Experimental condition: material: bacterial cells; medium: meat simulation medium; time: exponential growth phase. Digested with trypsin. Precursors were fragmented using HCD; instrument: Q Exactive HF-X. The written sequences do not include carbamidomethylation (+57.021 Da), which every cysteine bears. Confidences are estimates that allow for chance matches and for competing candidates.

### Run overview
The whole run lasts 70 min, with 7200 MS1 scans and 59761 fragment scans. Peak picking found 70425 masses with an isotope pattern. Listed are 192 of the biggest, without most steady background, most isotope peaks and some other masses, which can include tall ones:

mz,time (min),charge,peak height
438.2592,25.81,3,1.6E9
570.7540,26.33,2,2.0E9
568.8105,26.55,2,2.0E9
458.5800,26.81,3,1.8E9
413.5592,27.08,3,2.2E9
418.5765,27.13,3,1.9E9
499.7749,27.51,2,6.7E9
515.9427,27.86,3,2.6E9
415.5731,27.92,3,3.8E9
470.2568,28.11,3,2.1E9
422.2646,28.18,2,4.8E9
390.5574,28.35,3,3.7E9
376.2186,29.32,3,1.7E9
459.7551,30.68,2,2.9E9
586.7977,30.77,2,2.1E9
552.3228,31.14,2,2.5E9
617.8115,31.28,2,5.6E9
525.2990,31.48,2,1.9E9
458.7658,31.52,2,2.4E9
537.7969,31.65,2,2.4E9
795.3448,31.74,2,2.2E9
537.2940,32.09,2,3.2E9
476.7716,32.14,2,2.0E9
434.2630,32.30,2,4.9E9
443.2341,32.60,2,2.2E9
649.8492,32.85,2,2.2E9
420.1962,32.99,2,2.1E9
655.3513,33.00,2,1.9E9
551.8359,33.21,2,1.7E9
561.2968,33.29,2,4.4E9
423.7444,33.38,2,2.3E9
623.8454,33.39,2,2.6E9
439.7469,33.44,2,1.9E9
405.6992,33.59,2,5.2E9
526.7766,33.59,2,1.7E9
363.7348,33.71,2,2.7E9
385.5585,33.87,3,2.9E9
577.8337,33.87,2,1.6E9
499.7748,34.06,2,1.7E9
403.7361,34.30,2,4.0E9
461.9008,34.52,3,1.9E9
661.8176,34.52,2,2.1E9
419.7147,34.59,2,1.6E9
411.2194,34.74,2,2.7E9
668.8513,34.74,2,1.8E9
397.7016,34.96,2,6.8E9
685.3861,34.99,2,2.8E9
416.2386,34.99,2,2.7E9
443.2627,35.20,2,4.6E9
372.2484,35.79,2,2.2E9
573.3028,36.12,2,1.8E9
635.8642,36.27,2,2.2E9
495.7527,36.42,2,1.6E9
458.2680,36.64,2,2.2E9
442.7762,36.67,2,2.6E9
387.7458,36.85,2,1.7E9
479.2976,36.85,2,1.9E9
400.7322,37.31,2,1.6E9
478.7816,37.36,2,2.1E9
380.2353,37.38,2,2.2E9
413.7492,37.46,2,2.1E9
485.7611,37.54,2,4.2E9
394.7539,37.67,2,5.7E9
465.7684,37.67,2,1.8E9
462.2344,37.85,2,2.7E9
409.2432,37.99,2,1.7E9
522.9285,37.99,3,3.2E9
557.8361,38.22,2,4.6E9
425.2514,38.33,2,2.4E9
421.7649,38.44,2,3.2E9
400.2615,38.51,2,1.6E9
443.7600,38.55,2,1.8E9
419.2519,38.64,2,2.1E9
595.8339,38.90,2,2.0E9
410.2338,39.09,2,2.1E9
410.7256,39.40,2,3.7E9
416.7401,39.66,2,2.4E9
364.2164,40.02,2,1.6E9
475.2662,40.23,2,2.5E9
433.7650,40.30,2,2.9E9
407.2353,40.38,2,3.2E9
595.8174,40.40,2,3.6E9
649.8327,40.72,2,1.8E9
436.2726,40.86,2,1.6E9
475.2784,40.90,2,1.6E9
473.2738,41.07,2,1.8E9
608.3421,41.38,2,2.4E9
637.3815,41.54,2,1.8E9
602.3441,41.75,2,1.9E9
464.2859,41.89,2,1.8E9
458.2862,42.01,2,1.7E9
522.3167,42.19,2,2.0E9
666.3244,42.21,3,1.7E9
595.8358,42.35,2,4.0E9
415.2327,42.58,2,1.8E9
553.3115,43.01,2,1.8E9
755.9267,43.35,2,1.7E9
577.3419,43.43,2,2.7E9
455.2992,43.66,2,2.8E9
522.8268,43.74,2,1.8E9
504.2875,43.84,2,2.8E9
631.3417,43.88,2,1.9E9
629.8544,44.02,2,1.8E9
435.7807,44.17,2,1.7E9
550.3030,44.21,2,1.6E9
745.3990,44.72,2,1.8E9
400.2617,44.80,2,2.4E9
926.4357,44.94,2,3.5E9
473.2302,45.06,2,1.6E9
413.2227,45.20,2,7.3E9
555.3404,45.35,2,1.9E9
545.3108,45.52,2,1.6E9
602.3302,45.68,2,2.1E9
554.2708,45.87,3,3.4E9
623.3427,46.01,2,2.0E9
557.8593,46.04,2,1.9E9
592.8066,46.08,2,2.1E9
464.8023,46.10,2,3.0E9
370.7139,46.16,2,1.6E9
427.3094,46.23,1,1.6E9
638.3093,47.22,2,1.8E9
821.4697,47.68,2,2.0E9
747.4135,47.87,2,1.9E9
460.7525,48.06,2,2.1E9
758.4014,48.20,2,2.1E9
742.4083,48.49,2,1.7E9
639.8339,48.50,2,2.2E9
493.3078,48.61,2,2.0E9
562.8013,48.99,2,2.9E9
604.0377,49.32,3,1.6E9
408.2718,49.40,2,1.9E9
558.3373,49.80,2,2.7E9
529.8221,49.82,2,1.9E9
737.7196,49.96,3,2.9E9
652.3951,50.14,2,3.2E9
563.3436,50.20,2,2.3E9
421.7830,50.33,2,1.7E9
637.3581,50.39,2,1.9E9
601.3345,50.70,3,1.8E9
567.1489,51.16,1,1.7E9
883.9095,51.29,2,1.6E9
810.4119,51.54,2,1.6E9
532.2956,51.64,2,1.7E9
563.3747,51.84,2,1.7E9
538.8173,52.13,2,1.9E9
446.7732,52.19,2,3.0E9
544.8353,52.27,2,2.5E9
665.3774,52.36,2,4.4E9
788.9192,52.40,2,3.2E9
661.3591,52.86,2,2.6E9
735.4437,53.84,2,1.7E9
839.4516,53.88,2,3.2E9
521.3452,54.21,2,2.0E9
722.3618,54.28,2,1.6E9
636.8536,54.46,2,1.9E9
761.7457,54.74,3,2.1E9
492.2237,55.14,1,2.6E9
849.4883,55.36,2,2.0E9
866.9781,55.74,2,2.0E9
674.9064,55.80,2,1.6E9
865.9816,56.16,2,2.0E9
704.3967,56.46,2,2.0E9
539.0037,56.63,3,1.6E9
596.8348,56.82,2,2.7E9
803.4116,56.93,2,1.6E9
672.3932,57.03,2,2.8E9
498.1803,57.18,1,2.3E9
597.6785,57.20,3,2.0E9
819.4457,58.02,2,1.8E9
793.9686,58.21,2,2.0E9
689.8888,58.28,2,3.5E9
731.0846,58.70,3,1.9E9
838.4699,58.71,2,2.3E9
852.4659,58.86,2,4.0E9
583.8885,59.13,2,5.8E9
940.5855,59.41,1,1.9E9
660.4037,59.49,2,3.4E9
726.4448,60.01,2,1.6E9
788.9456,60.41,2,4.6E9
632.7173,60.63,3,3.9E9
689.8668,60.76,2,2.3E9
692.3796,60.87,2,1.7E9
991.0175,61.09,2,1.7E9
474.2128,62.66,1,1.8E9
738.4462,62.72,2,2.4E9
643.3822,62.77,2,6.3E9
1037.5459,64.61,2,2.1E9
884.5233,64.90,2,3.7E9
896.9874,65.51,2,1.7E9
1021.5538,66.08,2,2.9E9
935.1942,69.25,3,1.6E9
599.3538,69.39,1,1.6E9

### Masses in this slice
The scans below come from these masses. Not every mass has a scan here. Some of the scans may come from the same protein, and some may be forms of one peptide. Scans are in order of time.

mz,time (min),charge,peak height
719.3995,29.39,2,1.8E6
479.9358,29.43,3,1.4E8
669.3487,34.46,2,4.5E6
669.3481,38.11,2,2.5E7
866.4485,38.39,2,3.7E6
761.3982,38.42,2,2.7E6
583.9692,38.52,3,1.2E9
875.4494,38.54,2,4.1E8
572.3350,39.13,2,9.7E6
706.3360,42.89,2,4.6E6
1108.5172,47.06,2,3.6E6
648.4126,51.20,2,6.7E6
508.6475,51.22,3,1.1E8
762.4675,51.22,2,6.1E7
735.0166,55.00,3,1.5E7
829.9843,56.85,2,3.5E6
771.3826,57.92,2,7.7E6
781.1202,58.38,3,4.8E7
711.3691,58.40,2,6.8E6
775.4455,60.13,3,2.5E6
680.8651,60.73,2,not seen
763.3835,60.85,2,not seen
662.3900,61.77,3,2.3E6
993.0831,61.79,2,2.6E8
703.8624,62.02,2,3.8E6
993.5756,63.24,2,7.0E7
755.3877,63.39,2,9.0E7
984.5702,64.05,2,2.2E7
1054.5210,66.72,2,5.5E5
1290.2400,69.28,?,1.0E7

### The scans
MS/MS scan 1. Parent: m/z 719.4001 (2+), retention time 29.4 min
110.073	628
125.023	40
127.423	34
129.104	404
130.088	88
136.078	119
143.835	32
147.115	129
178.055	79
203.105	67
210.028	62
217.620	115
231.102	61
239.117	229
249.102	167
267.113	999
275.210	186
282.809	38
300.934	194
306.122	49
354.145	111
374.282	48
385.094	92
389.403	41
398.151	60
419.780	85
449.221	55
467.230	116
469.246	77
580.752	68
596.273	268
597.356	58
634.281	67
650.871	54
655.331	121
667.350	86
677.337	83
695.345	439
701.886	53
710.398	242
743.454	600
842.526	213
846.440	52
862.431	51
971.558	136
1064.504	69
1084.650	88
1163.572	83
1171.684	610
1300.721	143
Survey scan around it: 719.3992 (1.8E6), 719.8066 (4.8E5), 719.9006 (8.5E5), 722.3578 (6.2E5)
Likeliest peptide: HESLEVPASNVKK 0.99
Fragment ions:
y1 +K 147.115
y2 +K 275.210
y3 +V 374.282
y7 743.454
y8 +V 842.526
y9 +E 971.558
y10 +L 1084.650
y11 +S 1171.684
y12 +E 1300.721
y12^2 650.871
b2 +HE 267.113
b3 +S 354.145
b4 +L 467.230
b5 +E 596.273
b6 +V 695.345
b10 1064.504
b11 +V 1163.572
y1-H2O 129.104
y1-NH3 130.088
b2-H2O 249.102
b4-H2O 449.221
b6-H2O 677.337
a2 239.117
a6 667.350
precursor-H2O^2 710.398
PASNV internal 469.246
imm. H 110.073

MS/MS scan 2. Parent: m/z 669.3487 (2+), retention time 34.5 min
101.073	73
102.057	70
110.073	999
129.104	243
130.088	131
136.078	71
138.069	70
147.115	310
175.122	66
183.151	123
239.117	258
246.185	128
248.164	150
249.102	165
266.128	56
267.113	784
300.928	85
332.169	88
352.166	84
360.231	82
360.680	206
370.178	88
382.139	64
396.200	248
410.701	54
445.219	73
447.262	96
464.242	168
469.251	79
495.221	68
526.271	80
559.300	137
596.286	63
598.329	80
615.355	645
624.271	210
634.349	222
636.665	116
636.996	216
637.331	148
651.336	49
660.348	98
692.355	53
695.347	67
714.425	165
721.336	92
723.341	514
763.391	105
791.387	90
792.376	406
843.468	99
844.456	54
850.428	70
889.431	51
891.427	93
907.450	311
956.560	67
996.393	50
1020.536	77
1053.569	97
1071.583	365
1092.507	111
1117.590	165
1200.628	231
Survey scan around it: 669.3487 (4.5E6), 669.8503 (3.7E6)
Compared with scan 1, the neutral mass is about 100.10 Da lighter. Recurring here: scan 1's b2 and y1. Shifted by that mass: scan 1's y11 to 1071.583 (y10 here), y12 to 1200.628 (y11 here).
Likeliest peptide: HES(+27.99)LEVPASNVK 0.90
Fragment ions:
y1 +K 147.115
y2 +V 246.185
y3 +N 360.231
y4 +S 447.262
y6 +PA 615.355
y7 +V 714.425
y8 +E 843.468
y9 +L 956.560
y10 +S(+27.99) 1071.583
y11 +E 1200.628
b2 +HE 267.113
b3 +S(+27.99) 382.139
b4 +L 495.221
b5 +E 624.271
b6 +V 723.341
b7^2 +P 410.701
b8 +A 891.427
b10 +SN 1092.507
y1-H2O 129.104
y1-NH3 130.088
y6-NH3 598.329
y10-H2O 1053.569
b2-H2O 249.102
a2 239.117
a6 695.347
precursor-H2O^2 660.348
PASN internal 370.178
PASNV internal 469.251
imm. E 102.057
imm. H 110.073

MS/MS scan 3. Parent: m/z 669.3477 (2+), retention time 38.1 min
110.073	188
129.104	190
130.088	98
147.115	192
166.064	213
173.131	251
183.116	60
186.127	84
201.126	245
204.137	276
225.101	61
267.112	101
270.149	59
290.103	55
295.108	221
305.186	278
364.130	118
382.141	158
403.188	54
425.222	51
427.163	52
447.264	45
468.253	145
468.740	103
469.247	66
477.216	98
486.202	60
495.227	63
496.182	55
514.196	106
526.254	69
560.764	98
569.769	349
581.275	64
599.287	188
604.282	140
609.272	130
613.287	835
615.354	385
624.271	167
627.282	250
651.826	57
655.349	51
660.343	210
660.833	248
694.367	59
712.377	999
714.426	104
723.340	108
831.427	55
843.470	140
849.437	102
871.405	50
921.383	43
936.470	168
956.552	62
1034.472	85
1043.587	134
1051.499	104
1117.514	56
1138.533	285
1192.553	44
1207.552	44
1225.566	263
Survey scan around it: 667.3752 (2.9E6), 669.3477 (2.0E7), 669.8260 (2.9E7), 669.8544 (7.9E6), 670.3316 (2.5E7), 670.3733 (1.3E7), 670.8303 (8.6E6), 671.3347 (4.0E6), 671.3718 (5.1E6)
Same precursor as scan 2, but 4 min later. A modification may sit on another residue here, which would move the fragments between the two sites. The peaks in common include that scan's b5, b6, y1, y4, y6, y7, y8 and y9.
Likeliest peptide: (+27.99)-HESLEVPASNVK 0.90
Fragment ions:
y1 +K 147.115
y4 +SNV 447.264
y6 +PA 615.354
y7 +V 714.426
y8 +E 843.470
y9 +L 956.552
y10 +S 1043.587
b1 +(+27.99)-H 166.064
b2 +E 295.108
b3 +S 382.141
b4 +L 495.227
b5 +E 624.271
b6 +V 723.340
y1-H2O 129.104
y1-NH3 130.088
b3-H2O 364.130
b4-H2O 477.216
a2 267.112
precursor-H2O^2 660.343
precursor-NH3^2 660.833
PASNV internal 469.247
imm. H 110.073

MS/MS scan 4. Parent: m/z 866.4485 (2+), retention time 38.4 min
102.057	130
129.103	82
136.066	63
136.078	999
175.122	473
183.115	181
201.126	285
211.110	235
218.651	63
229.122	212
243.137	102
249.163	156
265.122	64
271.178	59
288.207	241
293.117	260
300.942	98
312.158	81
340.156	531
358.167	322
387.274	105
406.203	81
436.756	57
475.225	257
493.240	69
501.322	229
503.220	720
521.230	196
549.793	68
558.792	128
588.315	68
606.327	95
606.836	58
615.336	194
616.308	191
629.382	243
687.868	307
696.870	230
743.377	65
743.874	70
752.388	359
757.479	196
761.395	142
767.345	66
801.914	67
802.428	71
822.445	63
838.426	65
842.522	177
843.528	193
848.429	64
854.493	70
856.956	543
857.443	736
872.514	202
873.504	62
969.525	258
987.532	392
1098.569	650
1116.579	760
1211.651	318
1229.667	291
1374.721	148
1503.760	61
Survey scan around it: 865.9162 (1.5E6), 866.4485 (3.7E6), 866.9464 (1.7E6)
Likeliest peptide: no peptide assigned

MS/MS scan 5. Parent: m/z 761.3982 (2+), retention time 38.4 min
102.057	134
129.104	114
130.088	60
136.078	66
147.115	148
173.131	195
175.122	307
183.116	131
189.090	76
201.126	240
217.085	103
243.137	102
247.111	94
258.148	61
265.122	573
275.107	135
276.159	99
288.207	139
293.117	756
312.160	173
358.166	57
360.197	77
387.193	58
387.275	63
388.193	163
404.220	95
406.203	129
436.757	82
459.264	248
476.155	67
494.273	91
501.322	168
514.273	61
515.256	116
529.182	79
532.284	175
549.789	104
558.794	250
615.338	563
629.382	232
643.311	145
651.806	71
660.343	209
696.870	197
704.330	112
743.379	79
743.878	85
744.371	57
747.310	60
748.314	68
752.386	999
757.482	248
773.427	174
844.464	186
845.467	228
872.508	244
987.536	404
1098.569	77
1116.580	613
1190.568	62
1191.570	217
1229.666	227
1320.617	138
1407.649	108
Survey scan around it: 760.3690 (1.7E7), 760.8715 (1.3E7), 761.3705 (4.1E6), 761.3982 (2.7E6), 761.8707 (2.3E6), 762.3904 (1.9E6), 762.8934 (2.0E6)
Likeliest peptide: EYIEDDKQNVIR 0.90
Fragment ions:
y1 +R 175.122
y2 +I 288.207
y3 +V 387.275
y4 +N 501.322
y5 +Q 629.382
y6 +K 757.482
y7 +D 872.508
y7^2 436.757
y8 +D 987.536
y8^2 494.273
y9 +E 1116.580
y9^2 558.794
y10 +I 1229.666
y10^2 615.338
y11^2 +Y 696.870
b2 +EY 293.117
b3 +I 406.203
y9-H2O 1098.569
y9-H2O^2 549.789
b2-H2O 275.107
b3-H2O 388.193
a1 102.057
a2 265.122
precursor-H2O^2 752.386
IE internal 243.137
IED internal 358.166
imm. Y 136.078

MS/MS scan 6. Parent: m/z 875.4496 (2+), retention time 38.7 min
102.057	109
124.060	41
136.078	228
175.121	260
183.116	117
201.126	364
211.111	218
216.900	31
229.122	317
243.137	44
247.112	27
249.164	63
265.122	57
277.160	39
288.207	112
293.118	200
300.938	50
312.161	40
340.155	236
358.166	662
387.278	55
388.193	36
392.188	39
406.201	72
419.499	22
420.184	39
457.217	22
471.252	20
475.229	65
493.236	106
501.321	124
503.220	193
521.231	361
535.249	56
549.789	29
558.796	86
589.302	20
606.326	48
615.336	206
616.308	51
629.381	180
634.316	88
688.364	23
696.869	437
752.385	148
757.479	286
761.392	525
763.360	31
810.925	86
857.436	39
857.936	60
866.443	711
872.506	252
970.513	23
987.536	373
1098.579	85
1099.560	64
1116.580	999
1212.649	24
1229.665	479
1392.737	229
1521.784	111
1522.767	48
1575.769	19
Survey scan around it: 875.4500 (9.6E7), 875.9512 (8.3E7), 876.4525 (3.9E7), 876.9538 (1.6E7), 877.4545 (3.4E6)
Against scan 5, this peptide measures about 228.10 Da heavier. The peaks in common include scan 5's y6, y7, y8, y9, y9^2, y10, y10^2 and y11^2. Moved by the same mass: that scan's b2 to 521.231 (b4 here), b3 to 634.316 (b5 here).
Likeliest peptide: EVEYIEDDKQNVIR 0.99
Fragment ions:
y1 +R 175.121
y2 +I 288.207
y3 +V 387.278
y4 +N 501.321
y5 +Q 629.381
y6 +K 757.479
y7 +D 872.506
y8 +D 987.536
y9 +E 1116.580
y9^2 558.796
y10 +I 1229.665
y10^2 615.336
y11 +Y 1392.737
y11^2 696.869
y12 +E 1521.784
y12^2 761.392
y13^2 +V 810.925
b2 +EV 229.122
b3 +E 358.166
b4 +Y 521.231
b5 +I 634.316
b6 +E 763.360
b13 1575.769
y8-NH3 970.513
y9-H2O 1098.579
y9-NH3 1099.560
y9-H2O^2 549.789
y10-NH3 1212.649
y10-H2O^2 606.326
y12-H2O^2 752.385
b2-H2O 211.111
b3-H2O 340.155
b4-H2O 503.220
b5-H2O 616.308
a1 102.057
a2 201.126
a4 493.236
precursor-H2O^2 866.443
IE internal 243.137
YI-CO internal 249.164
EY-CO internal 265.122
YI internal 277.160
EY internal 293.118
EYI-H2O internal 388.193
VEY internal 392.188
EYI internal 406.201
EYIE internal 535.249
imm. Y 136.078

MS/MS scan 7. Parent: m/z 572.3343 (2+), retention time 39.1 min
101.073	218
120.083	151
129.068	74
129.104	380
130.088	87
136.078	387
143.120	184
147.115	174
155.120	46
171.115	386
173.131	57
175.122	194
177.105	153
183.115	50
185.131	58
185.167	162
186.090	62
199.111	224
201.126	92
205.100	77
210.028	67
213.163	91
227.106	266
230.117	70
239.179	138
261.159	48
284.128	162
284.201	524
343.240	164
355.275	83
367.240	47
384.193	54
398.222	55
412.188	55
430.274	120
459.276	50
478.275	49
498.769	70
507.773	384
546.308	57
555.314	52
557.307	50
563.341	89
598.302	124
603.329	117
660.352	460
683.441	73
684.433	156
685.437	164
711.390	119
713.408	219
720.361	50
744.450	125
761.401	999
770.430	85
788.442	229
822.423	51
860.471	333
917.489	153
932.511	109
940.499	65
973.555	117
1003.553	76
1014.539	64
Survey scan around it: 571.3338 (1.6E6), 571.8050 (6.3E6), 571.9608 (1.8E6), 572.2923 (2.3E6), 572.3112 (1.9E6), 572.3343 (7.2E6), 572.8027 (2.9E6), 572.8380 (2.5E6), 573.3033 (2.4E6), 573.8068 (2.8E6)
Likeliest peptide: VALVTGGSGGIGR 0.99
Fragment ions:
y1 +R 175.122
y5 459.276
y6 +S 546.308
y7 +G 603.329
y8 +G 660.352
y9 +T 761.401
y10 +V 860.471
y11 +L 973.555
b2 +VA 171.115
b3 +L 284.201
y11-H2O^2 478.275
a2 143.120

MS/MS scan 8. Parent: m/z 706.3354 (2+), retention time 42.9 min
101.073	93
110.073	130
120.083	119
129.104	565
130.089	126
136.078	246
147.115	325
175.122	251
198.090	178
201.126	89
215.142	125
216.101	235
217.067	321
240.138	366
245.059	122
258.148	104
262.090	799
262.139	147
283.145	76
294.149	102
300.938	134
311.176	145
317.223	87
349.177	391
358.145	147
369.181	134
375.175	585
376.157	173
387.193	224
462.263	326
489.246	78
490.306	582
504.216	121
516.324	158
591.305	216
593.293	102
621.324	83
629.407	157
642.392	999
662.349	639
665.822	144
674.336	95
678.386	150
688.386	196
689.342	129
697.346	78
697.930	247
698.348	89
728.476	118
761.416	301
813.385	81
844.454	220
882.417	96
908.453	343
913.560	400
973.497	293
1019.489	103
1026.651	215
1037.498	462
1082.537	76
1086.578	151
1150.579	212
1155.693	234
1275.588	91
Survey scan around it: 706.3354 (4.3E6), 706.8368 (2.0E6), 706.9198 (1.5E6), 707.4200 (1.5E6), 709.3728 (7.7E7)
Likeliest peptide: M(+15.99)NLEM(+15.99)VAELSDK 0.99
Fragment ions:
y1 +K 147.115
y3 +SD 349.177
y4 +L 462.263
y5 +E 591.305
y6 +A 662.349
y7 +V 761.416
y8 +M(+15.99) 908.453
y9 +E 1037.498
y10 +L 1150.579
b2 +M(+15.99)N 262.090
b3 +L 375.175
b4 +E 504.216
y1-H2O 129.104
y1-NH3 130.089
y8-CH4SO 844.454
y9-CH4SO 973.497
y9-H2O 1019.489
y10-CH4SO 1086.578
b2-CH4SO 198.090
b3-CH4SO 311.176
b3-NH3 358.145
precursor-CH4SO^2 674.336
EM(+15.99)V internal 376.157
LEM(+15.99)V internal 489.246
Likely co-fragmented peptide: EKELGQVIAQGIK (2+, m/z 706.92): b2 258.148, y3 317.223, b3 387.193, y5 516.324, y6 629.407, y7 728.476, y9 913.560, y10 1026.651, y11 1155.693

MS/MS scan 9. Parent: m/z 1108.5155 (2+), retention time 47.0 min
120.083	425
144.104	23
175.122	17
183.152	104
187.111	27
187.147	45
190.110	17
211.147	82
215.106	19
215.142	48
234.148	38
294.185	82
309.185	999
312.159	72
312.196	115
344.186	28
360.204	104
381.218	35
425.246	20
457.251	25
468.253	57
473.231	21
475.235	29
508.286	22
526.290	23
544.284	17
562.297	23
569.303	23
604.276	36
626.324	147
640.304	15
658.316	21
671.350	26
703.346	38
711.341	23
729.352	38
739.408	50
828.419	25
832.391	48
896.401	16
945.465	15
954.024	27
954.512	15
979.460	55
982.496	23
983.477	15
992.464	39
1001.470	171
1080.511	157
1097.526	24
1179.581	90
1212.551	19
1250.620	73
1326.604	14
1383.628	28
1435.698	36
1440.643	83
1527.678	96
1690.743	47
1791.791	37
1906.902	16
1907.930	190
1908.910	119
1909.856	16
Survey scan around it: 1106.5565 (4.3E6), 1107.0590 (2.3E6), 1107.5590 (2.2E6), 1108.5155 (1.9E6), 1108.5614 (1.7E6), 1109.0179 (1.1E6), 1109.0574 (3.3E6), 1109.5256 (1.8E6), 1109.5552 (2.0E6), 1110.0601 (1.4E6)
Likeliest peptide: DVPITYSGGNDDNEIGTSFSK 0.99
Fragment ions:
y2 +SK 234.148
y3 +F 381.218
y4 +S 468.253
y5 +T 569.303
y6 +G 626.324
y7 +I 739.408
y9 +NE 982.496
y10 +D 1097.526
y11 +D 1212.551
y12 +N 1326.604
y13 +G 1383.628
y14 +G 1440.643
y15 +S 1527.678
y16 +Y 1690.743
y17 +T 1791.791
y17^2 896.401
y19^2 +PI 1001.470
b2 +DV 215.106
b3 +P 312.159
b4 +I 425.246
b5 +T 526.290
y19-H2O^2 992.464
b5-H2O 508.286
b6-H2O 671.350
a2 187.111
PIT-H2O internal 294.185
PIT internal 312.196
PITYS internal 562.297
imm. F 120.083

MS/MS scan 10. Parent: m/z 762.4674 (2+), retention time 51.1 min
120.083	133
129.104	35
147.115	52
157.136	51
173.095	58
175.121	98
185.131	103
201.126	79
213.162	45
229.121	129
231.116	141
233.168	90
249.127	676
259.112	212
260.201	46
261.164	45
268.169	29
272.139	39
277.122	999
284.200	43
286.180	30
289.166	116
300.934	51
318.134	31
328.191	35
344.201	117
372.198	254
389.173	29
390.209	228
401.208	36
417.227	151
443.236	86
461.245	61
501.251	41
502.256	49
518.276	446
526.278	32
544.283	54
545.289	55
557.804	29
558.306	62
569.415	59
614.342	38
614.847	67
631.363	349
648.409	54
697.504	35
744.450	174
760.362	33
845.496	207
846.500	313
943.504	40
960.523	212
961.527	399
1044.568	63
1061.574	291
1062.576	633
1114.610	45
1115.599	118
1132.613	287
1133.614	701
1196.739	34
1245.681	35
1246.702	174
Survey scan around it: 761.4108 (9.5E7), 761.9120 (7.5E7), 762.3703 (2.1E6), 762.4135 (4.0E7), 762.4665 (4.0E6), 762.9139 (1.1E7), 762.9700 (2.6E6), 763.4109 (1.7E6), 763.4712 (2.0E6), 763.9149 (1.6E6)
Likeliest peptide: DIVEEQLKPLVIK 0.90
Fragment ions:
y1 +K 147.115
y2 +I 260.201
y5 +PLV 569.415
y6 +K 697.504
y10 1196.739
y11^2 +V 648.409
b2 +DI 229.121
b3 +V 328.191
y1-H2O 129.104
b9-NH3^2 518.276
a2 201.126
Likely co-fragmented peptide: EFIATDTLLTQNR (2+, m/z 761.41): y1 175.121, b2 277.122, y2 289.166, b3 390.209, y3 417.227, b4 461.245, y5 631.363, y6 744.450, y7 845.496, y8 960.523, y9 1061.574, y10 1132.613

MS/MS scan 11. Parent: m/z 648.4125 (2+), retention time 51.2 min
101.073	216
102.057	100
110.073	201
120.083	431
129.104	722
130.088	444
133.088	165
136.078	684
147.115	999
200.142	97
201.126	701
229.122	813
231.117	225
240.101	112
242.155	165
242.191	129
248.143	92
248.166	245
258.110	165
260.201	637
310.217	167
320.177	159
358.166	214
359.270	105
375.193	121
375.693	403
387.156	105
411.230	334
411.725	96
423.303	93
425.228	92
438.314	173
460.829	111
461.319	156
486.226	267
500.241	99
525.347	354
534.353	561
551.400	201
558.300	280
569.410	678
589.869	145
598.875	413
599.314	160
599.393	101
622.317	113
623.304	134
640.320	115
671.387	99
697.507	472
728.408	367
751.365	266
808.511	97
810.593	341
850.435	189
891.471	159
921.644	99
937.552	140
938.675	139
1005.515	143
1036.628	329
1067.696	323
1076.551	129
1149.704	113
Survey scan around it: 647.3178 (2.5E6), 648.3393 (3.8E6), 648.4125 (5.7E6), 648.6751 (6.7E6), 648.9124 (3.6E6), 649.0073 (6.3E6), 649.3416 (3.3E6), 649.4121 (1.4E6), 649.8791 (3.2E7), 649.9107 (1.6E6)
Compared with scan 10, this peptide measures about 228.11 Da lighter. The two peak together, so the shorter may have broken off the longer in the ion source. The peaks in common include that scan's y1, y2, y5 and y6. Shifted by that mass, divided by the ion's charge: that scan's y11^2 to 534.353 (y9^2 here).
Likeliest peptide: VEEQLKPLVIK 0.99
Fragment ions:
y1 +K 147.115
y2 +I 260.201
y3 +V 359.270
y5 +PL 569.410
y6 +K 697.507
y7 +L 810.593
y9 +EQ 1067.696
y9^2 534.353
y10^2 +E 598.875
b2 +VE 229.122
b3 +E 358.166
b4 +Q 486.226
b5 +L 599.314
b8 +KPL 937.552
b9 +V 1036.628
b10 +I 1149.704
y1-H2O 129.104
y1-NH3 130.088
y2-H2O 242.191
y8-NH3^2 461.319
y9-H2O^2 525.347
y10-H2O^2 589.869
a2 201.126
EQ-H2O internal 240.101
QL internal 242.155
EQ internal 258.110
PLV internal 310.217
EEQ internal 387.156
PLVI internal 423.303
KPLV internal 438.314
EEQL internal 500.241
imm. Q 101.073
imm. E 102.057

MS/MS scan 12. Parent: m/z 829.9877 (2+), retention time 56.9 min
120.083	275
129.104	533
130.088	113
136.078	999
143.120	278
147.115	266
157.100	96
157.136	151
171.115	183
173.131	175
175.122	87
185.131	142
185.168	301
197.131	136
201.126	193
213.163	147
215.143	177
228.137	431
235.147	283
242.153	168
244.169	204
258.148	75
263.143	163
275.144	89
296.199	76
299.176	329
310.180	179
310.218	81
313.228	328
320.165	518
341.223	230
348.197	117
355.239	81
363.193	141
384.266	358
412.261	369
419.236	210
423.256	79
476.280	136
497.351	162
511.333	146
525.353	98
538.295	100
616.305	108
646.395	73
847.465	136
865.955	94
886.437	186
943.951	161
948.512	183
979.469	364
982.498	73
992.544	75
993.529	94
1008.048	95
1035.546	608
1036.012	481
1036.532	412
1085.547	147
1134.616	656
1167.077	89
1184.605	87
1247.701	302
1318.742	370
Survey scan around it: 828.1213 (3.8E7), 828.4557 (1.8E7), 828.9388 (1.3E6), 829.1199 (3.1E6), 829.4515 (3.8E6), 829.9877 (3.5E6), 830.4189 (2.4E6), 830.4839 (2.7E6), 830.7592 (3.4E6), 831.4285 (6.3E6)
Likeliest peptide: GLGIAIVSTSNGLLTDK 0.99
Fragment ions:
y1 +K 147.115
y3 +TD 363.193
y4 +L 476.280
y8 847.465
y9 +T 948.512
y10 +S 1035.546
y11 +V 1134.616
y12 +I 1247.701
y13 +A 1318.742
b2 +GL 171.115
b3 +G 228.137
b4 +I 341.223
b5 +A 412.261
b6 +I 525.353
y1-H2O 129.104
y1-NH3 130.088
a2 143.120
a4 313.228
a5 384.266
a6 497.351
GIA internal 242.153
LGIA internal 355.239

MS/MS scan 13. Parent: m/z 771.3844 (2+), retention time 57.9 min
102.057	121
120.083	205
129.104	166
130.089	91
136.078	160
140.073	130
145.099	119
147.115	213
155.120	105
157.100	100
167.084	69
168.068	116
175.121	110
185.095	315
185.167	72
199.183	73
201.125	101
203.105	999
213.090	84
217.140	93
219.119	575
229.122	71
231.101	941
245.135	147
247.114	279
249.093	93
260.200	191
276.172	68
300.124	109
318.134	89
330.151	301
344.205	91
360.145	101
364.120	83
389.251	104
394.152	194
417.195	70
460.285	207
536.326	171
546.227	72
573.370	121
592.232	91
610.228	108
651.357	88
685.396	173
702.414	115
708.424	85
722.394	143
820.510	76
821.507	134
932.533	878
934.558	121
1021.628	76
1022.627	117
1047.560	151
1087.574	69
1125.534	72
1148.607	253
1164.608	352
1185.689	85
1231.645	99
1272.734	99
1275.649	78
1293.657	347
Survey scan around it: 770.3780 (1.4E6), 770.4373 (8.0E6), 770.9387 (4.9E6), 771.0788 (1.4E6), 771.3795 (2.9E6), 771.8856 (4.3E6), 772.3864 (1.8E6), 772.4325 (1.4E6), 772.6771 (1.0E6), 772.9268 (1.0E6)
Likeliest peptide: M(+15.99)VM(+15.99)TDPIADFLTR 0.99
Fragment ions:
y1 +R 175.121
y2 +T 276.172
y4 +FL 536.326
y5 +D 651.357
y6 +A 722.394
y8 +PI 932.533
y9 +D 1047.560
y10 +T 1148.607
b2 +M(+15.99)V 247.114
b3 +M(+15.99) 394.152
b5 +TD 610.228
y11-CH4SO 1231.645
b3-CH4SO 330.151
b5-CH4SO 546.227
a2 219.119
M(+15.99)TD internal 364.120
imm. F 120.083

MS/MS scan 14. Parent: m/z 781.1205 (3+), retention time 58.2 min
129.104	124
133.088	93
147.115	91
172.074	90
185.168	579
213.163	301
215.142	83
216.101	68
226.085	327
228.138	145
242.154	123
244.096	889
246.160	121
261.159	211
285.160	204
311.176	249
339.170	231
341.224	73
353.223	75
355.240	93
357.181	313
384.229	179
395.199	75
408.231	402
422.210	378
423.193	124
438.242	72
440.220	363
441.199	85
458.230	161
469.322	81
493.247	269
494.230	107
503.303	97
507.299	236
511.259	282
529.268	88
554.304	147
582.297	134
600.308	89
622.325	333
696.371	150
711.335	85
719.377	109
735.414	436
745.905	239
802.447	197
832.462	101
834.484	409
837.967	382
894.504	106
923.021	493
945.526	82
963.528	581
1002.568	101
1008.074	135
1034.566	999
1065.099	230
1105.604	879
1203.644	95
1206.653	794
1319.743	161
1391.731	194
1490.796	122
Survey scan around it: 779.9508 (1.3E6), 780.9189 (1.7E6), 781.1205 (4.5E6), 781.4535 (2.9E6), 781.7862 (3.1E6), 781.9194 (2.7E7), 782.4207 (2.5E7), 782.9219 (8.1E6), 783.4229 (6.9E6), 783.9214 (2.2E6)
Likeliest peptide: VLNGLGIAIVSTSNGLLTDKEAR 0.99
Fragment ions:
y2 +AR 246.160
y4 +KE 503.303
y6 +TD 719.377
y7 +L 832.462
y9 +GL 1002.568
y11 +SN 1203.644
y13 +ST 1391.731
y13^2 696.371
y14 +V 1490.796
y14^2 745.905
y15^2 +I 802.447
y16^2 +A 837.967
y17^2 +I 894.504
y18^2 +G 923.021
y20^2 +GL 1008.074
y21^2 +N 1065.099
b2 +VL 213.163
b4 +NG 384.229
a2 185.168
GLG internal 228.138
GIA internal 242.154
LNG internal 285.160
GLGI internal 341.224
LGIA internal 355.240
Likely co-fragmented peptide: ENLTAAEVIDVFNK (2+, m/z 781.92): y1 147.115, b2 244.096, y2 261.159, b3 357.181, y3 408.231, b4 458.230, y4 507.299, b5 529.268, b6 600.308, y5 622.325, y6 735.414, y7 834.484, y8 963.528, y9 1034.566, y10 1105.604, y11 1206.653, y12 1319.743

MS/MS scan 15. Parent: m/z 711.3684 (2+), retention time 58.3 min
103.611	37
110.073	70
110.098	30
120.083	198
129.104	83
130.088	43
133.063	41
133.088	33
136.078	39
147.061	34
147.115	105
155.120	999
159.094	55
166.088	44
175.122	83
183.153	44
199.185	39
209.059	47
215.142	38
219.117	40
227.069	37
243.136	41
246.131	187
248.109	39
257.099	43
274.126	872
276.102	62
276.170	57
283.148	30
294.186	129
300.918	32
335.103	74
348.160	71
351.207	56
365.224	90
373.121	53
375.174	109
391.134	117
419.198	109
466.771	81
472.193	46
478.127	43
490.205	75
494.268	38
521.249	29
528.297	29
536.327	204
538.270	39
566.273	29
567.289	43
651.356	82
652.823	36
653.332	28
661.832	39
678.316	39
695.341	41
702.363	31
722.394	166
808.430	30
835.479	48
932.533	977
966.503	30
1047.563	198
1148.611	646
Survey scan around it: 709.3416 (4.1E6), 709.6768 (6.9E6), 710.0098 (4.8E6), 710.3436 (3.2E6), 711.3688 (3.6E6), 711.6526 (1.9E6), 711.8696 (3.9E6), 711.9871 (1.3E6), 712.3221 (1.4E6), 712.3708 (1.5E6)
Likeliest peptide: unassigned

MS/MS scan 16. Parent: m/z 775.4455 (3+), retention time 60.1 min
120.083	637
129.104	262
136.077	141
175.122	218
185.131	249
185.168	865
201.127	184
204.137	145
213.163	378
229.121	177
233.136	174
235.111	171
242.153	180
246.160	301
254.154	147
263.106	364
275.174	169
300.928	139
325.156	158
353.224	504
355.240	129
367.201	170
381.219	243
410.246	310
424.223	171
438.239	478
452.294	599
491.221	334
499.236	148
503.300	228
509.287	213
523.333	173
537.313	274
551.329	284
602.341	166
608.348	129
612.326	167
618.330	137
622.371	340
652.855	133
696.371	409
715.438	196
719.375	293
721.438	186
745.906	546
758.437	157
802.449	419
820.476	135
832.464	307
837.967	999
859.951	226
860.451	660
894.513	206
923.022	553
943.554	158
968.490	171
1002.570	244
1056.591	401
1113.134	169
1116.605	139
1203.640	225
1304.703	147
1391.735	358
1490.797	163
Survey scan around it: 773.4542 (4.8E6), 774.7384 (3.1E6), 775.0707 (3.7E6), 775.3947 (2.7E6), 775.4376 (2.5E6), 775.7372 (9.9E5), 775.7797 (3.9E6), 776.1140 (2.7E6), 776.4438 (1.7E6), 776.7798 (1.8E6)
Compared with scan 14, the neutral mass is about 17.02 Da lighter. The peaks in common include that scan's y13, y13^2, y14, y14^2, y15^2, y16^2, y17^2 and y18^2. Moved by the same mass, divided by the ion's charge: that scan's b4 to 367.201, y21^2 to 1056.591.
Likeliest peptide: VLN(-17.03)GLGIAIVSTSNGLLTDKEAR 0.70; else something else 0.30
Fragment ions:
y1 +R 175.122
y2 +A 246.160
y4 +KE 503.300
y5 +D 618.330
y6 +T 719.375
y7 +L 832.464
y9 +GL 1002.570
y10 +N 1116.605
y11 +S 1203.640
y12 +T 1304.703
y12^2 652.855
y13 +S 1391.735
y13^2 696.371
y14 +V 1490.797
y14^2 745.906
y15^2 +I 802.449
y16^2 +A 837.967
y17^2 +I 894.513
y18^2 +G 923.022
y21^2 +N(-17.03)GL 1056.591
y22^2 +L 1113.134
b2 +VL 213.163
b4 +N(-17.03)G 367.201
b6 +LG 537.313
b8 +IA 721.438
a2 185.168
IA internal 185.131
GIA internal 242.153
N(-17.03)GLG internal 325.156
LGIA internal 355.240
LN(-17.03)GL internal 381.219

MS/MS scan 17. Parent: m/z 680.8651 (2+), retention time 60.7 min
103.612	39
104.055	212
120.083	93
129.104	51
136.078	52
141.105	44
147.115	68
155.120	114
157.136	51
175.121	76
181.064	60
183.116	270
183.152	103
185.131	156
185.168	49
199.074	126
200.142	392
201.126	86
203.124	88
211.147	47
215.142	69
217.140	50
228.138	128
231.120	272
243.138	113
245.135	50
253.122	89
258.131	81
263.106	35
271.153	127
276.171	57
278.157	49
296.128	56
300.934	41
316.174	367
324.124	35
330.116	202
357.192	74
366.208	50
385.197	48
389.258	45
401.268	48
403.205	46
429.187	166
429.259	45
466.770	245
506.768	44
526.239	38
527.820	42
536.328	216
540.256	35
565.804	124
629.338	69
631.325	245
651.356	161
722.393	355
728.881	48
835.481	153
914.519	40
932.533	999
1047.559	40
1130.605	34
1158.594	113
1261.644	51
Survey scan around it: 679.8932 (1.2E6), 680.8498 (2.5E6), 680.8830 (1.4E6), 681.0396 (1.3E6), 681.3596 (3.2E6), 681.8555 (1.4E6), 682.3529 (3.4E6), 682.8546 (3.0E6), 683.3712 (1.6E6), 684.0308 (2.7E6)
Compared with scan 13, this peptide measures about 181.04 Da lighter. Recurring here: scan 13's y1, y2, y4, y5, y6, y8 and y9. Moved by the same mass: that scan's b5 to 429.187 (b4 here).
Likeliest peptide: VMT(-18.01)DPIADFLTR 0.85; else something else 0.15
Fragment ions:
y1 +R 175.121
y2 +T 276.171
y3 +L 389.258
y4 +F 536.328
y5 +D 651.356
y6 +A 722.393
y7 +I 835.481
y8 +P 932.533
y8^2 466.770
y9 +D 1047.559
y10 +T(-18.01) 1130.605
y10^2 565.804
y11 +M 1261.644
y11^2 631.325
b2 +VM 231.120
b4 +T(-18.01)D 429.187
b5 +P 526.239
y8-H2O 914.519
a2 203.124
IA-CO internal 157.136
T(-18.01)D-H2O internal 181.064
PI-CO internal 183.152
IA internal 185.131
T(-18.01)D internal 199.074
PI internal 211.147
LT internal 215.142
DF internal 263.106
T(-18.01)DP internal 296.128
MT(-18.01)D internal 330.116
imm. M 104.055
imm. F 120.083

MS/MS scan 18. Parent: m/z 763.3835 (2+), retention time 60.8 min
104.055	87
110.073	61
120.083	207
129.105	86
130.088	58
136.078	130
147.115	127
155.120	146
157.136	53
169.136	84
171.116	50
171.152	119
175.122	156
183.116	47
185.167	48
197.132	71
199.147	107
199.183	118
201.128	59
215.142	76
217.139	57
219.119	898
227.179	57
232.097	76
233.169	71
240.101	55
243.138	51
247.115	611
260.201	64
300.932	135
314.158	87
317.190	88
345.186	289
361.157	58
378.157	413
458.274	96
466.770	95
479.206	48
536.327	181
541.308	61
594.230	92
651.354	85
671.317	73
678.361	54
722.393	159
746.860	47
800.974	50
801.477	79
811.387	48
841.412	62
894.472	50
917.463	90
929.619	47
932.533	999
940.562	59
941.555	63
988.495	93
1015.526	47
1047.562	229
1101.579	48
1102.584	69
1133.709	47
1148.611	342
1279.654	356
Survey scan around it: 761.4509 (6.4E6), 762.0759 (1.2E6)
Relative to scan 13, this peptide measures about 16.00 Da lighter. The peaks in common include that scan's b2, y1, y4, y5, y6, y8, y9 and y10. Shifted by that mass: that scan's b3 to 378.157, b5 to 594.230.
Likeliest peptide: M(+15.99)VMTDPIADFLTR 0.99
Fragment ions:
y1 +R 175.122
y4 +FLT 536.327
y5 +D 651.354
y6 +A 722.393
y8 +PI 932.533
y8^2 466.770
y9 +D 1047.562
y10 +T 1148.611
y11 +M 1279.654
b2 +M(+15.99)V 247.115
b3 +M 378.157
b4 +T 479.206
b5 +D 594.230
b2-CH4SO 183.116
b3-CH4SO 314.158
a2 219.119
LT-H2O internal 197.132
LT internal 215.142
imm. M 104.055
imm. F 120.083
Likely co-fragmented peptide: SGSFLITDEAYLAFVHETER (3+, m/z 762.39): b3 232.097, y5 671.317, y7 917.463, y8 988.495, y9 1101.579

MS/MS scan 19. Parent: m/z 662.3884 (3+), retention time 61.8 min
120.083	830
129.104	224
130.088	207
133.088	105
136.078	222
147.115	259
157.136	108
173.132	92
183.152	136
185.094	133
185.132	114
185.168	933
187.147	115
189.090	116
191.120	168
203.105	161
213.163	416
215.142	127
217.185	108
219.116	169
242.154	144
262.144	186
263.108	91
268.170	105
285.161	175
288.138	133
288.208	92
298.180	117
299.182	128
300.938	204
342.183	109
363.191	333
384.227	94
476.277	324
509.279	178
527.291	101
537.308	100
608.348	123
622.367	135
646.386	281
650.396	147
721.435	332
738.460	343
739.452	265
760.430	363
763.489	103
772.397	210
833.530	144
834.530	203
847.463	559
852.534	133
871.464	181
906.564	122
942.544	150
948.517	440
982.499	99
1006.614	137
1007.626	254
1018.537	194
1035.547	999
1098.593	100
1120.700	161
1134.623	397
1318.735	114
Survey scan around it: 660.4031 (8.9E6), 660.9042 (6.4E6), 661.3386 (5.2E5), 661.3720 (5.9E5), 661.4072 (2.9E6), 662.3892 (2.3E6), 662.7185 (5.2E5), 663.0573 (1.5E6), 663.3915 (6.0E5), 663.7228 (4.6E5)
Compared with scan 12, this peptide measures about 326.18 Da heavier. Recurring here: scan 12's y1, y3, y4, y8, y9, y10, y11 and y13. Moved by the same mass: scan 12's b5 to 738.460 (b8 here).
Likeliest peptide: VLNGLGIAIVSTSNGLLTDK 0.99
Fragment ions:
y1 +K 147.115
y2 +D 262.144
y3 +T 363.191
y4 +L 476.277
y6 +GL 646.386
y7 +N 760.430
y8 +S 847.463
y9 +T 948.517
y10 +S 1035.547
y11 +V 1134.623
y13 +AI 1318.735
b2 +VL 213.163
b4 +NG 384.227
b8 738.460
y1-H2O 129.104
y1-NH3 130.088
b6-NH3 537.308
b7-NH3 650.396
b8-NH3 721.435
b9-H2O 833.530
a2 185.168
IA-CO internal 157.136
IA internal 185.132
LT-CO internal 187.147
ST internal 189.090
LT internal 215.142
GIA internal 242.154
LNG internal 285.161
NGLG internal 342.183

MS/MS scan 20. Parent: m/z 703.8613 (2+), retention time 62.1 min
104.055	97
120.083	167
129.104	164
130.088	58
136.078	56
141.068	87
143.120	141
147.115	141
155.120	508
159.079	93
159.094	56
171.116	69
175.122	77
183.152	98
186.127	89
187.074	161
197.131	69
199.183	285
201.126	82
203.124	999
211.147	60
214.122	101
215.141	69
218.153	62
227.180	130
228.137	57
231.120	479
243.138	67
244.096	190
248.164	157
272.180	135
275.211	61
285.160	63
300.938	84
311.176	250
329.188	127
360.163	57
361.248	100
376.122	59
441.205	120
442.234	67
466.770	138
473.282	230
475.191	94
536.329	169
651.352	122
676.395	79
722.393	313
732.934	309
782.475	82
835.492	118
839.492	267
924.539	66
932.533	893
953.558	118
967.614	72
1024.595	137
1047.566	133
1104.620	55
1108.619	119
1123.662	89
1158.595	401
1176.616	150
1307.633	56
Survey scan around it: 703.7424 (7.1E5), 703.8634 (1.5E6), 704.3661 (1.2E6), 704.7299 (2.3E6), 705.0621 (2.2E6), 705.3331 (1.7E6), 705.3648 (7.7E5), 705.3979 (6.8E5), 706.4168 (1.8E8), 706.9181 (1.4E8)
Against scan 17, this peptide measures about 45.99 Da heavier. Recurring here: scan 17's y1, y4, y5, y6, y7, y8, y8^2 and y9. Moved by the same mass: scan 17's b4 to 475.191, y10 to 1176.616, y11 to 1307.633.
Likeliest peptide: VMT(+27.99)DPIADFLTR 0.90
Fragment ions:
y1 +R 175.122
y4 +FLT 536.329
y5 +D 651.352
y6 +A 722.393
y7 +I 835.492
y8 +P 932.533
y8^2 466.770
y9 +D 1047.566
y10 +T(+27.99) 1176.616
y11 +M 1307.633
b2 +VM 231.120
b3 +T(+27.99) 360.163
b4 +D 475.191
y10-H2O 1158.595
a2 203.124
AD-CO internal 159.079
PI-CO internal 183.152
AD internal 187.074
LT-H2O internal 197.131
PI internal 211.147
LT internal 215.141
MT(+27.99)D internal 376.122
imm. M 104.055
imm. F 120.083

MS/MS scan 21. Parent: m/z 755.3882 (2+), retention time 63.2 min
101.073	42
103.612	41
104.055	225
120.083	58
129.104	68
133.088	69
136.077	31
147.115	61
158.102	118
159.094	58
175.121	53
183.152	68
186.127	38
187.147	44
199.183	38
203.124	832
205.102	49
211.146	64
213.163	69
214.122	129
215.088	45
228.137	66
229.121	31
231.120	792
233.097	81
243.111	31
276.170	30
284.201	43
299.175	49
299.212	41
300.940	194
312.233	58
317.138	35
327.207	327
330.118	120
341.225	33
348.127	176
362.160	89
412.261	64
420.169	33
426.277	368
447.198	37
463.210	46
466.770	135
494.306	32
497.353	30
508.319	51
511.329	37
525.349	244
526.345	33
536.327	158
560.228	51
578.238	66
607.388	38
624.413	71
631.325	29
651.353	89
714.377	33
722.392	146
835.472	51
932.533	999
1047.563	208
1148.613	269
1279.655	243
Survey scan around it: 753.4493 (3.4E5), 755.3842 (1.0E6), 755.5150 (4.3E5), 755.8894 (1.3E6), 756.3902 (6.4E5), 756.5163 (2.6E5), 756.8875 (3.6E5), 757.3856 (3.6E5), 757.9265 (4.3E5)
Compared with scan 18, the neutral mass is about 15.99 Da lighter. The peaks in common include scan 18's y4, y5, y6, y8, y8^2, y9, y10 and y11. Moved by the same mass: that scan's b2 to 231.120, b3 to 362.160, b4 to 463.210, b5 to 578.238.
Likeliest peptide: MVMTDPIADFLTR 0.99
Fragment ions:
y1 +R 175.121
y2 +T 276.170
y4 +FL 536.327
y5 +D 651.353
y6 +A 722.392
y7 +I 835.472
y8 +P 932.533
y8^2 466.770
y9 +D 1047.563
y10 +T 1148.613
y11 +M 1279.655
b2 +MV 231.120
b3 +M 362.160
b4 +T 463.210
b5 +D 578.238
y11-H2O^2 631.325
b5-H2O 560.228
a2 203.124
PI-CO internal 183.152
MT-CO internal 205.102
PI internal 211.146
MT-H2O internal 215.088
MT internal 233.097
MTD-H2O internal 330.118
MTD internal 348.127
VMTD internal 447.198
imm. M 104.055
imm. F 120.083

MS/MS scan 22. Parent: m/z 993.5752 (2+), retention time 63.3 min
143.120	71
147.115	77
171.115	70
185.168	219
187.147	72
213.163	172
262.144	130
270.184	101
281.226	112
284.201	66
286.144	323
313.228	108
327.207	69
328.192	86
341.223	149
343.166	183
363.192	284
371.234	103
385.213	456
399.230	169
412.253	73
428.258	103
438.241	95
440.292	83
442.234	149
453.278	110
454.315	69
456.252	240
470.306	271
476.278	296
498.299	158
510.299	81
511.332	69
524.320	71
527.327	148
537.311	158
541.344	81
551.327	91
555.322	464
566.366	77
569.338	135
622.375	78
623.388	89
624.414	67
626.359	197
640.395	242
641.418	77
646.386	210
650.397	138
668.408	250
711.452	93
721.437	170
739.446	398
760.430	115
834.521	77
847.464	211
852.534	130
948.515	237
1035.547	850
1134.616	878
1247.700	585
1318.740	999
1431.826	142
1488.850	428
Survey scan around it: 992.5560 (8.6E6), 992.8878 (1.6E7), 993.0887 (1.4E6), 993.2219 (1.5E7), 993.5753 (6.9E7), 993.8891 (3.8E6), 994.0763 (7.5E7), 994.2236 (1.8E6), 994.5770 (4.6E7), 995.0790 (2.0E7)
Compared with scan 19, the neutral mass is about 0.99 Da heavier. Recurring here: that scan's y4, y6, y7, y8, y9, y10, y11 and y13. Moved by the same mass: that scan's b4 to 385.213, b8 to 739.446.
Likeliest peptide: VLN(+0.98)GLGIAIVSTSNGLLTDK 0.98
Fragment ions:
y1 +K 147.115
y2 +D 262.144
y3 +T 363.192
y4 +L 476.278
y6 +GL 646.386
y7 +N 760.430
y8 +S 847.464
y9 +T 948.515
y10 +S 1035.547
y11 +V 1134.616
y12 +I 1247.700
y13 +A 1318.740
y14 +I 1431.826
y15 +G 1488.850
b2 +VL 213.163
b3 +N(+0.98) 328.192
b4 +G 385.213
b5 +L 498.299
b6 +G 555.322
b7 +I 668.408
b8 +A 739.446
b9 +I 852.534
b6-H2O 537.311
b7-H2O 650.397
b8-H2O 721.437
b9-H2O 834.521
a2 185.168
a5 470.306
a6 527.327
a8 711.452
GL-CO internal 143.120
GL internal 171.115
LGI internal 284.201
LN(+0.98)G internal 286.144
GLGI internal 341.223
N(+0.98)GLG internal 343.166
AIVS internal 371.234
LN(+0.98)GL internal 399.230

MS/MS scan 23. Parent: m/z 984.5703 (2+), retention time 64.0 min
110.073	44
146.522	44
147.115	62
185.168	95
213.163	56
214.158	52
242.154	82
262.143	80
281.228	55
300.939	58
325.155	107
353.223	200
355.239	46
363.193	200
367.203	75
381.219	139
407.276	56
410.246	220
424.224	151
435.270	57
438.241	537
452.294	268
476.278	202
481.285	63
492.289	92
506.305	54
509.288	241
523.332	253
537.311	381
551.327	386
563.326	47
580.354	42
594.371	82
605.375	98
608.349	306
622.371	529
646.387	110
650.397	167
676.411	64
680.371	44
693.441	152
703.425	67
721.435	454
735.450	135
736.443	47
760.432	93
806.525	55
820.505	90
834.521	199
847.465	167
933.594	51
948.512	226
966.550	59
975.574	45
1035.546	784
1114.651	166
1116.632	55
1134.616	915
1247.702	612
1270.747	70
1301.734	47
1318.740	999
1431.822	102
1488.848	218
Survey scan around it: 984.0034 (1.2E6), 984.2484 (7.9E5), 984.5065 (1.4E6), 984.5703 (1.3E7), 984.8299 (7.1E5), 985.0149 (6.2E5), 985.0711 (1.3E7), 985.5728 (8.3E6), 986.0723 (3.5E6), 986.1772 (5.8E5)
Compared with scan 19, this peptide measures about 17.02 Da lighter. Shared peaks include that scan's y4, y6, y7, y8, y9, y10, y11 and y13. Moved by the same mass: scan 19's b4 to 367.203, b8 to 721.435.
Likeliest peptide: VLN(-17.03)GLGIAIVSTSNGLLTDK 0.70; else something else 0.30
Fragment ions:
y1 +K 147.115
y2 +D 262.143
y3 +T 363.193
y4 +L 476.278
y6 +GL 646.387
y7 +N 760.432
y8 +S 847.465
y9 +T 948.512
y10 +S 1035.546
y11 +V 1134.616
y12 +I 1247.702
y13 +A 1318.740
y14 +I 1431.822
y15 +G 1488.848
b2 +VL 213.163
b4 +N(-17.03)G 367.203
b6 +LG 537.311
b7 +I 650.397
b8 +A 721.435
b9 +I 834.521
b10 +V 933.594
b8-H2O 703.425
a2 185.168
a8 693.441
a9 806.525
GIA internal 242.154
N(-17.03)GLG internal 325.155
LGIA internal 355.239
LN(-17.03)GL internal 381.219

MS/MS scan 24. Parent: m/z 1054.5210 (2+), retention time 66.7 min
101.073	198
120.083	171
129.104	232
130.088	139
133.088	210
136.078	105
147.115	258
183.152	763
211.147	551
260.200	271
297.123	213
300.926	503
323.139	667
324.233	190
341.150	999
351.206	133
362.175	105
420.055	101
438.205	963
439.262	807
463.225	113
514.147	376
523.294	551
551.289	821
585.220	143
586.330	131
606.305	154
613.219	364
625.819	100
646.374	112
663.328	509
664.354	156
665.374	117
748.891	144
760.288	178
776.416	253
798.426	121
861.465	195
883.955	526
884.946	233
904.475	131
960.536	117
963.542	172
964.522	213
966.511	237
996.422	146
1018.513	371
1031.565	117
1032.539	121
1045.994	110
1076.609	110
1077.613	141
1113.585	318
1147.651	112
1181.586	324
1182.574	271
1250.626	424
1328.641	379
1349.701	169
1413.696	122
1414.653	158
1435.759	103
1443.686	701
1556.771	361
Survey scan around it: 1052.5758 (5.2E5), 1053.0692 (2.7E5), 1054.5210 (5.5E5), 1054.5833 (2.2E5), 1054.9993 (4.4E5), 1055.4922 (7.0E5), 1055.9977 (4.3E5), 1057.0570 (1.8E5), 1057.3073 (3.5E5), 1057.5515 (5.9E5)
Likeliest peptide: unassigned

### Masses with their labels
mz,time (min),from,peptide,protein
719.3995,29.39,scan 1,HESLEVPASNVKK,rpsH
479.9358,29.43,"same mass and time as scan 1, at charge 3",HESLEVPASNVKK,rpsH
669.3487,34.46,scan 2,HES(+27.99)LEVPASNVK,rpsH
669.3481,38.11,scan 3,(+27.99)-HESLEVPASNVK,rpsH
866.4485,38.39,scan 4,unknown,-
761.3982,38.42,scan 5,EYIEDDKQNVIR,rpsH
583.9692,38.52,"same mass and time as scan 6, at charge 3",EVEYIEDDKQNVIR,rpsH
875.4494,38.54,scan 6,EVEYIEDDKQNVIR,rpsH
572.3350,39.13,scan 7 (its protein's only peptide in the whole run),VALVTGGSGGIGR,3-ketoacyl-ACP reductase (A0A1D2LYM8) (rests on one peptide)
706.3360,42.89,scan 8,M(+15.99)NLEM(+15.99)VAELSDK,dhaM
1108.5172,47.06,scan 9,DVPITYSGGNDDNEIGTSFSK,dhaM
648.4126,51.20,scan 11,VEEQLKPLVIK,dhaM
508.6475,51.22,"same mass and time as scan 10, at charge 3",DIVEEQLKPLVIK,dhaM
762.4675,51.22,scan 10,DIVEEQLKPLVIK,dhaM
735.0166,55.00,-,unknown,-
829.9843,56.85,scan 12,GLGIAIVSTSNGLLTDK,rpsH
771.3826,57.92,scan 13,M(+15.99)VM(+15.99)TDPIADFLTR,rpsH
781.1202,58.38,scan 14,VLNGLGIAIVSTSNGLLTDKEAR,rpsH
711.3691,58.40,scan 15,unknown,-
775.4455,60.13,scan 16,VLN(-17.03)GLGIAIVSTSNGLLTDKEAR (uncertain),"rpsH, if the peptide is right"
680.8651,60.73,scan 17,VMT(-18.01)DPIADFLTR,rpsH
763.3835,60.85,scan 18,M(+15.99)VMTDPIADFLTR,rpsH
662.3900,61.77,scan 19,VLNGLGIAIVSTSNGLLTDK,rpsH
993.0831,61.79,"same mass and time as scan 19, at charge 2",VLNGLGIAIVSTSNGLLTDK,rpsH
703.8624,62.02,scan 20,VMT(+27.99)DPIADFLTR,rpsH
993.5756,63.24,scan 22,VLN(+0.98)GLGIAIVSTSNGLLTDK,rpsH
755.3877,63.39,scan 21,MVMTDPIADFLTR,rpsH
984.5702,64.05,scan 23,VLN(-17.03)GLGIAIVSTSNGLLTDK (uncertain),"rpsH, if the peptide is right"
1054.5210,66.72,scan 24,unknown,-
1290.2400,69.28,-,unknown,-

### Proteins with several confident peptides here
- Scans 1, 2, 3, 5, 6, 12, 13, 14, 17, 18, 19, 20, 21 and 22: 9 peptides of Small ribosomal subunit protein uS8 (rpsH, A0A1D2LJB2). These scans cover residues 1-13, 22-34, 48-61 and 97-119 of its 132 residues. Scans 16 and 23 may belong here too.
- Scans 8, 9, 10 and 11: 4 peptides of phosphoenolpyruvate--glycerone phosphotransferase (dhaM, A0A1D2K391). These scans cover residues 29-49, 73-84 and 111-123 of its 123 residues.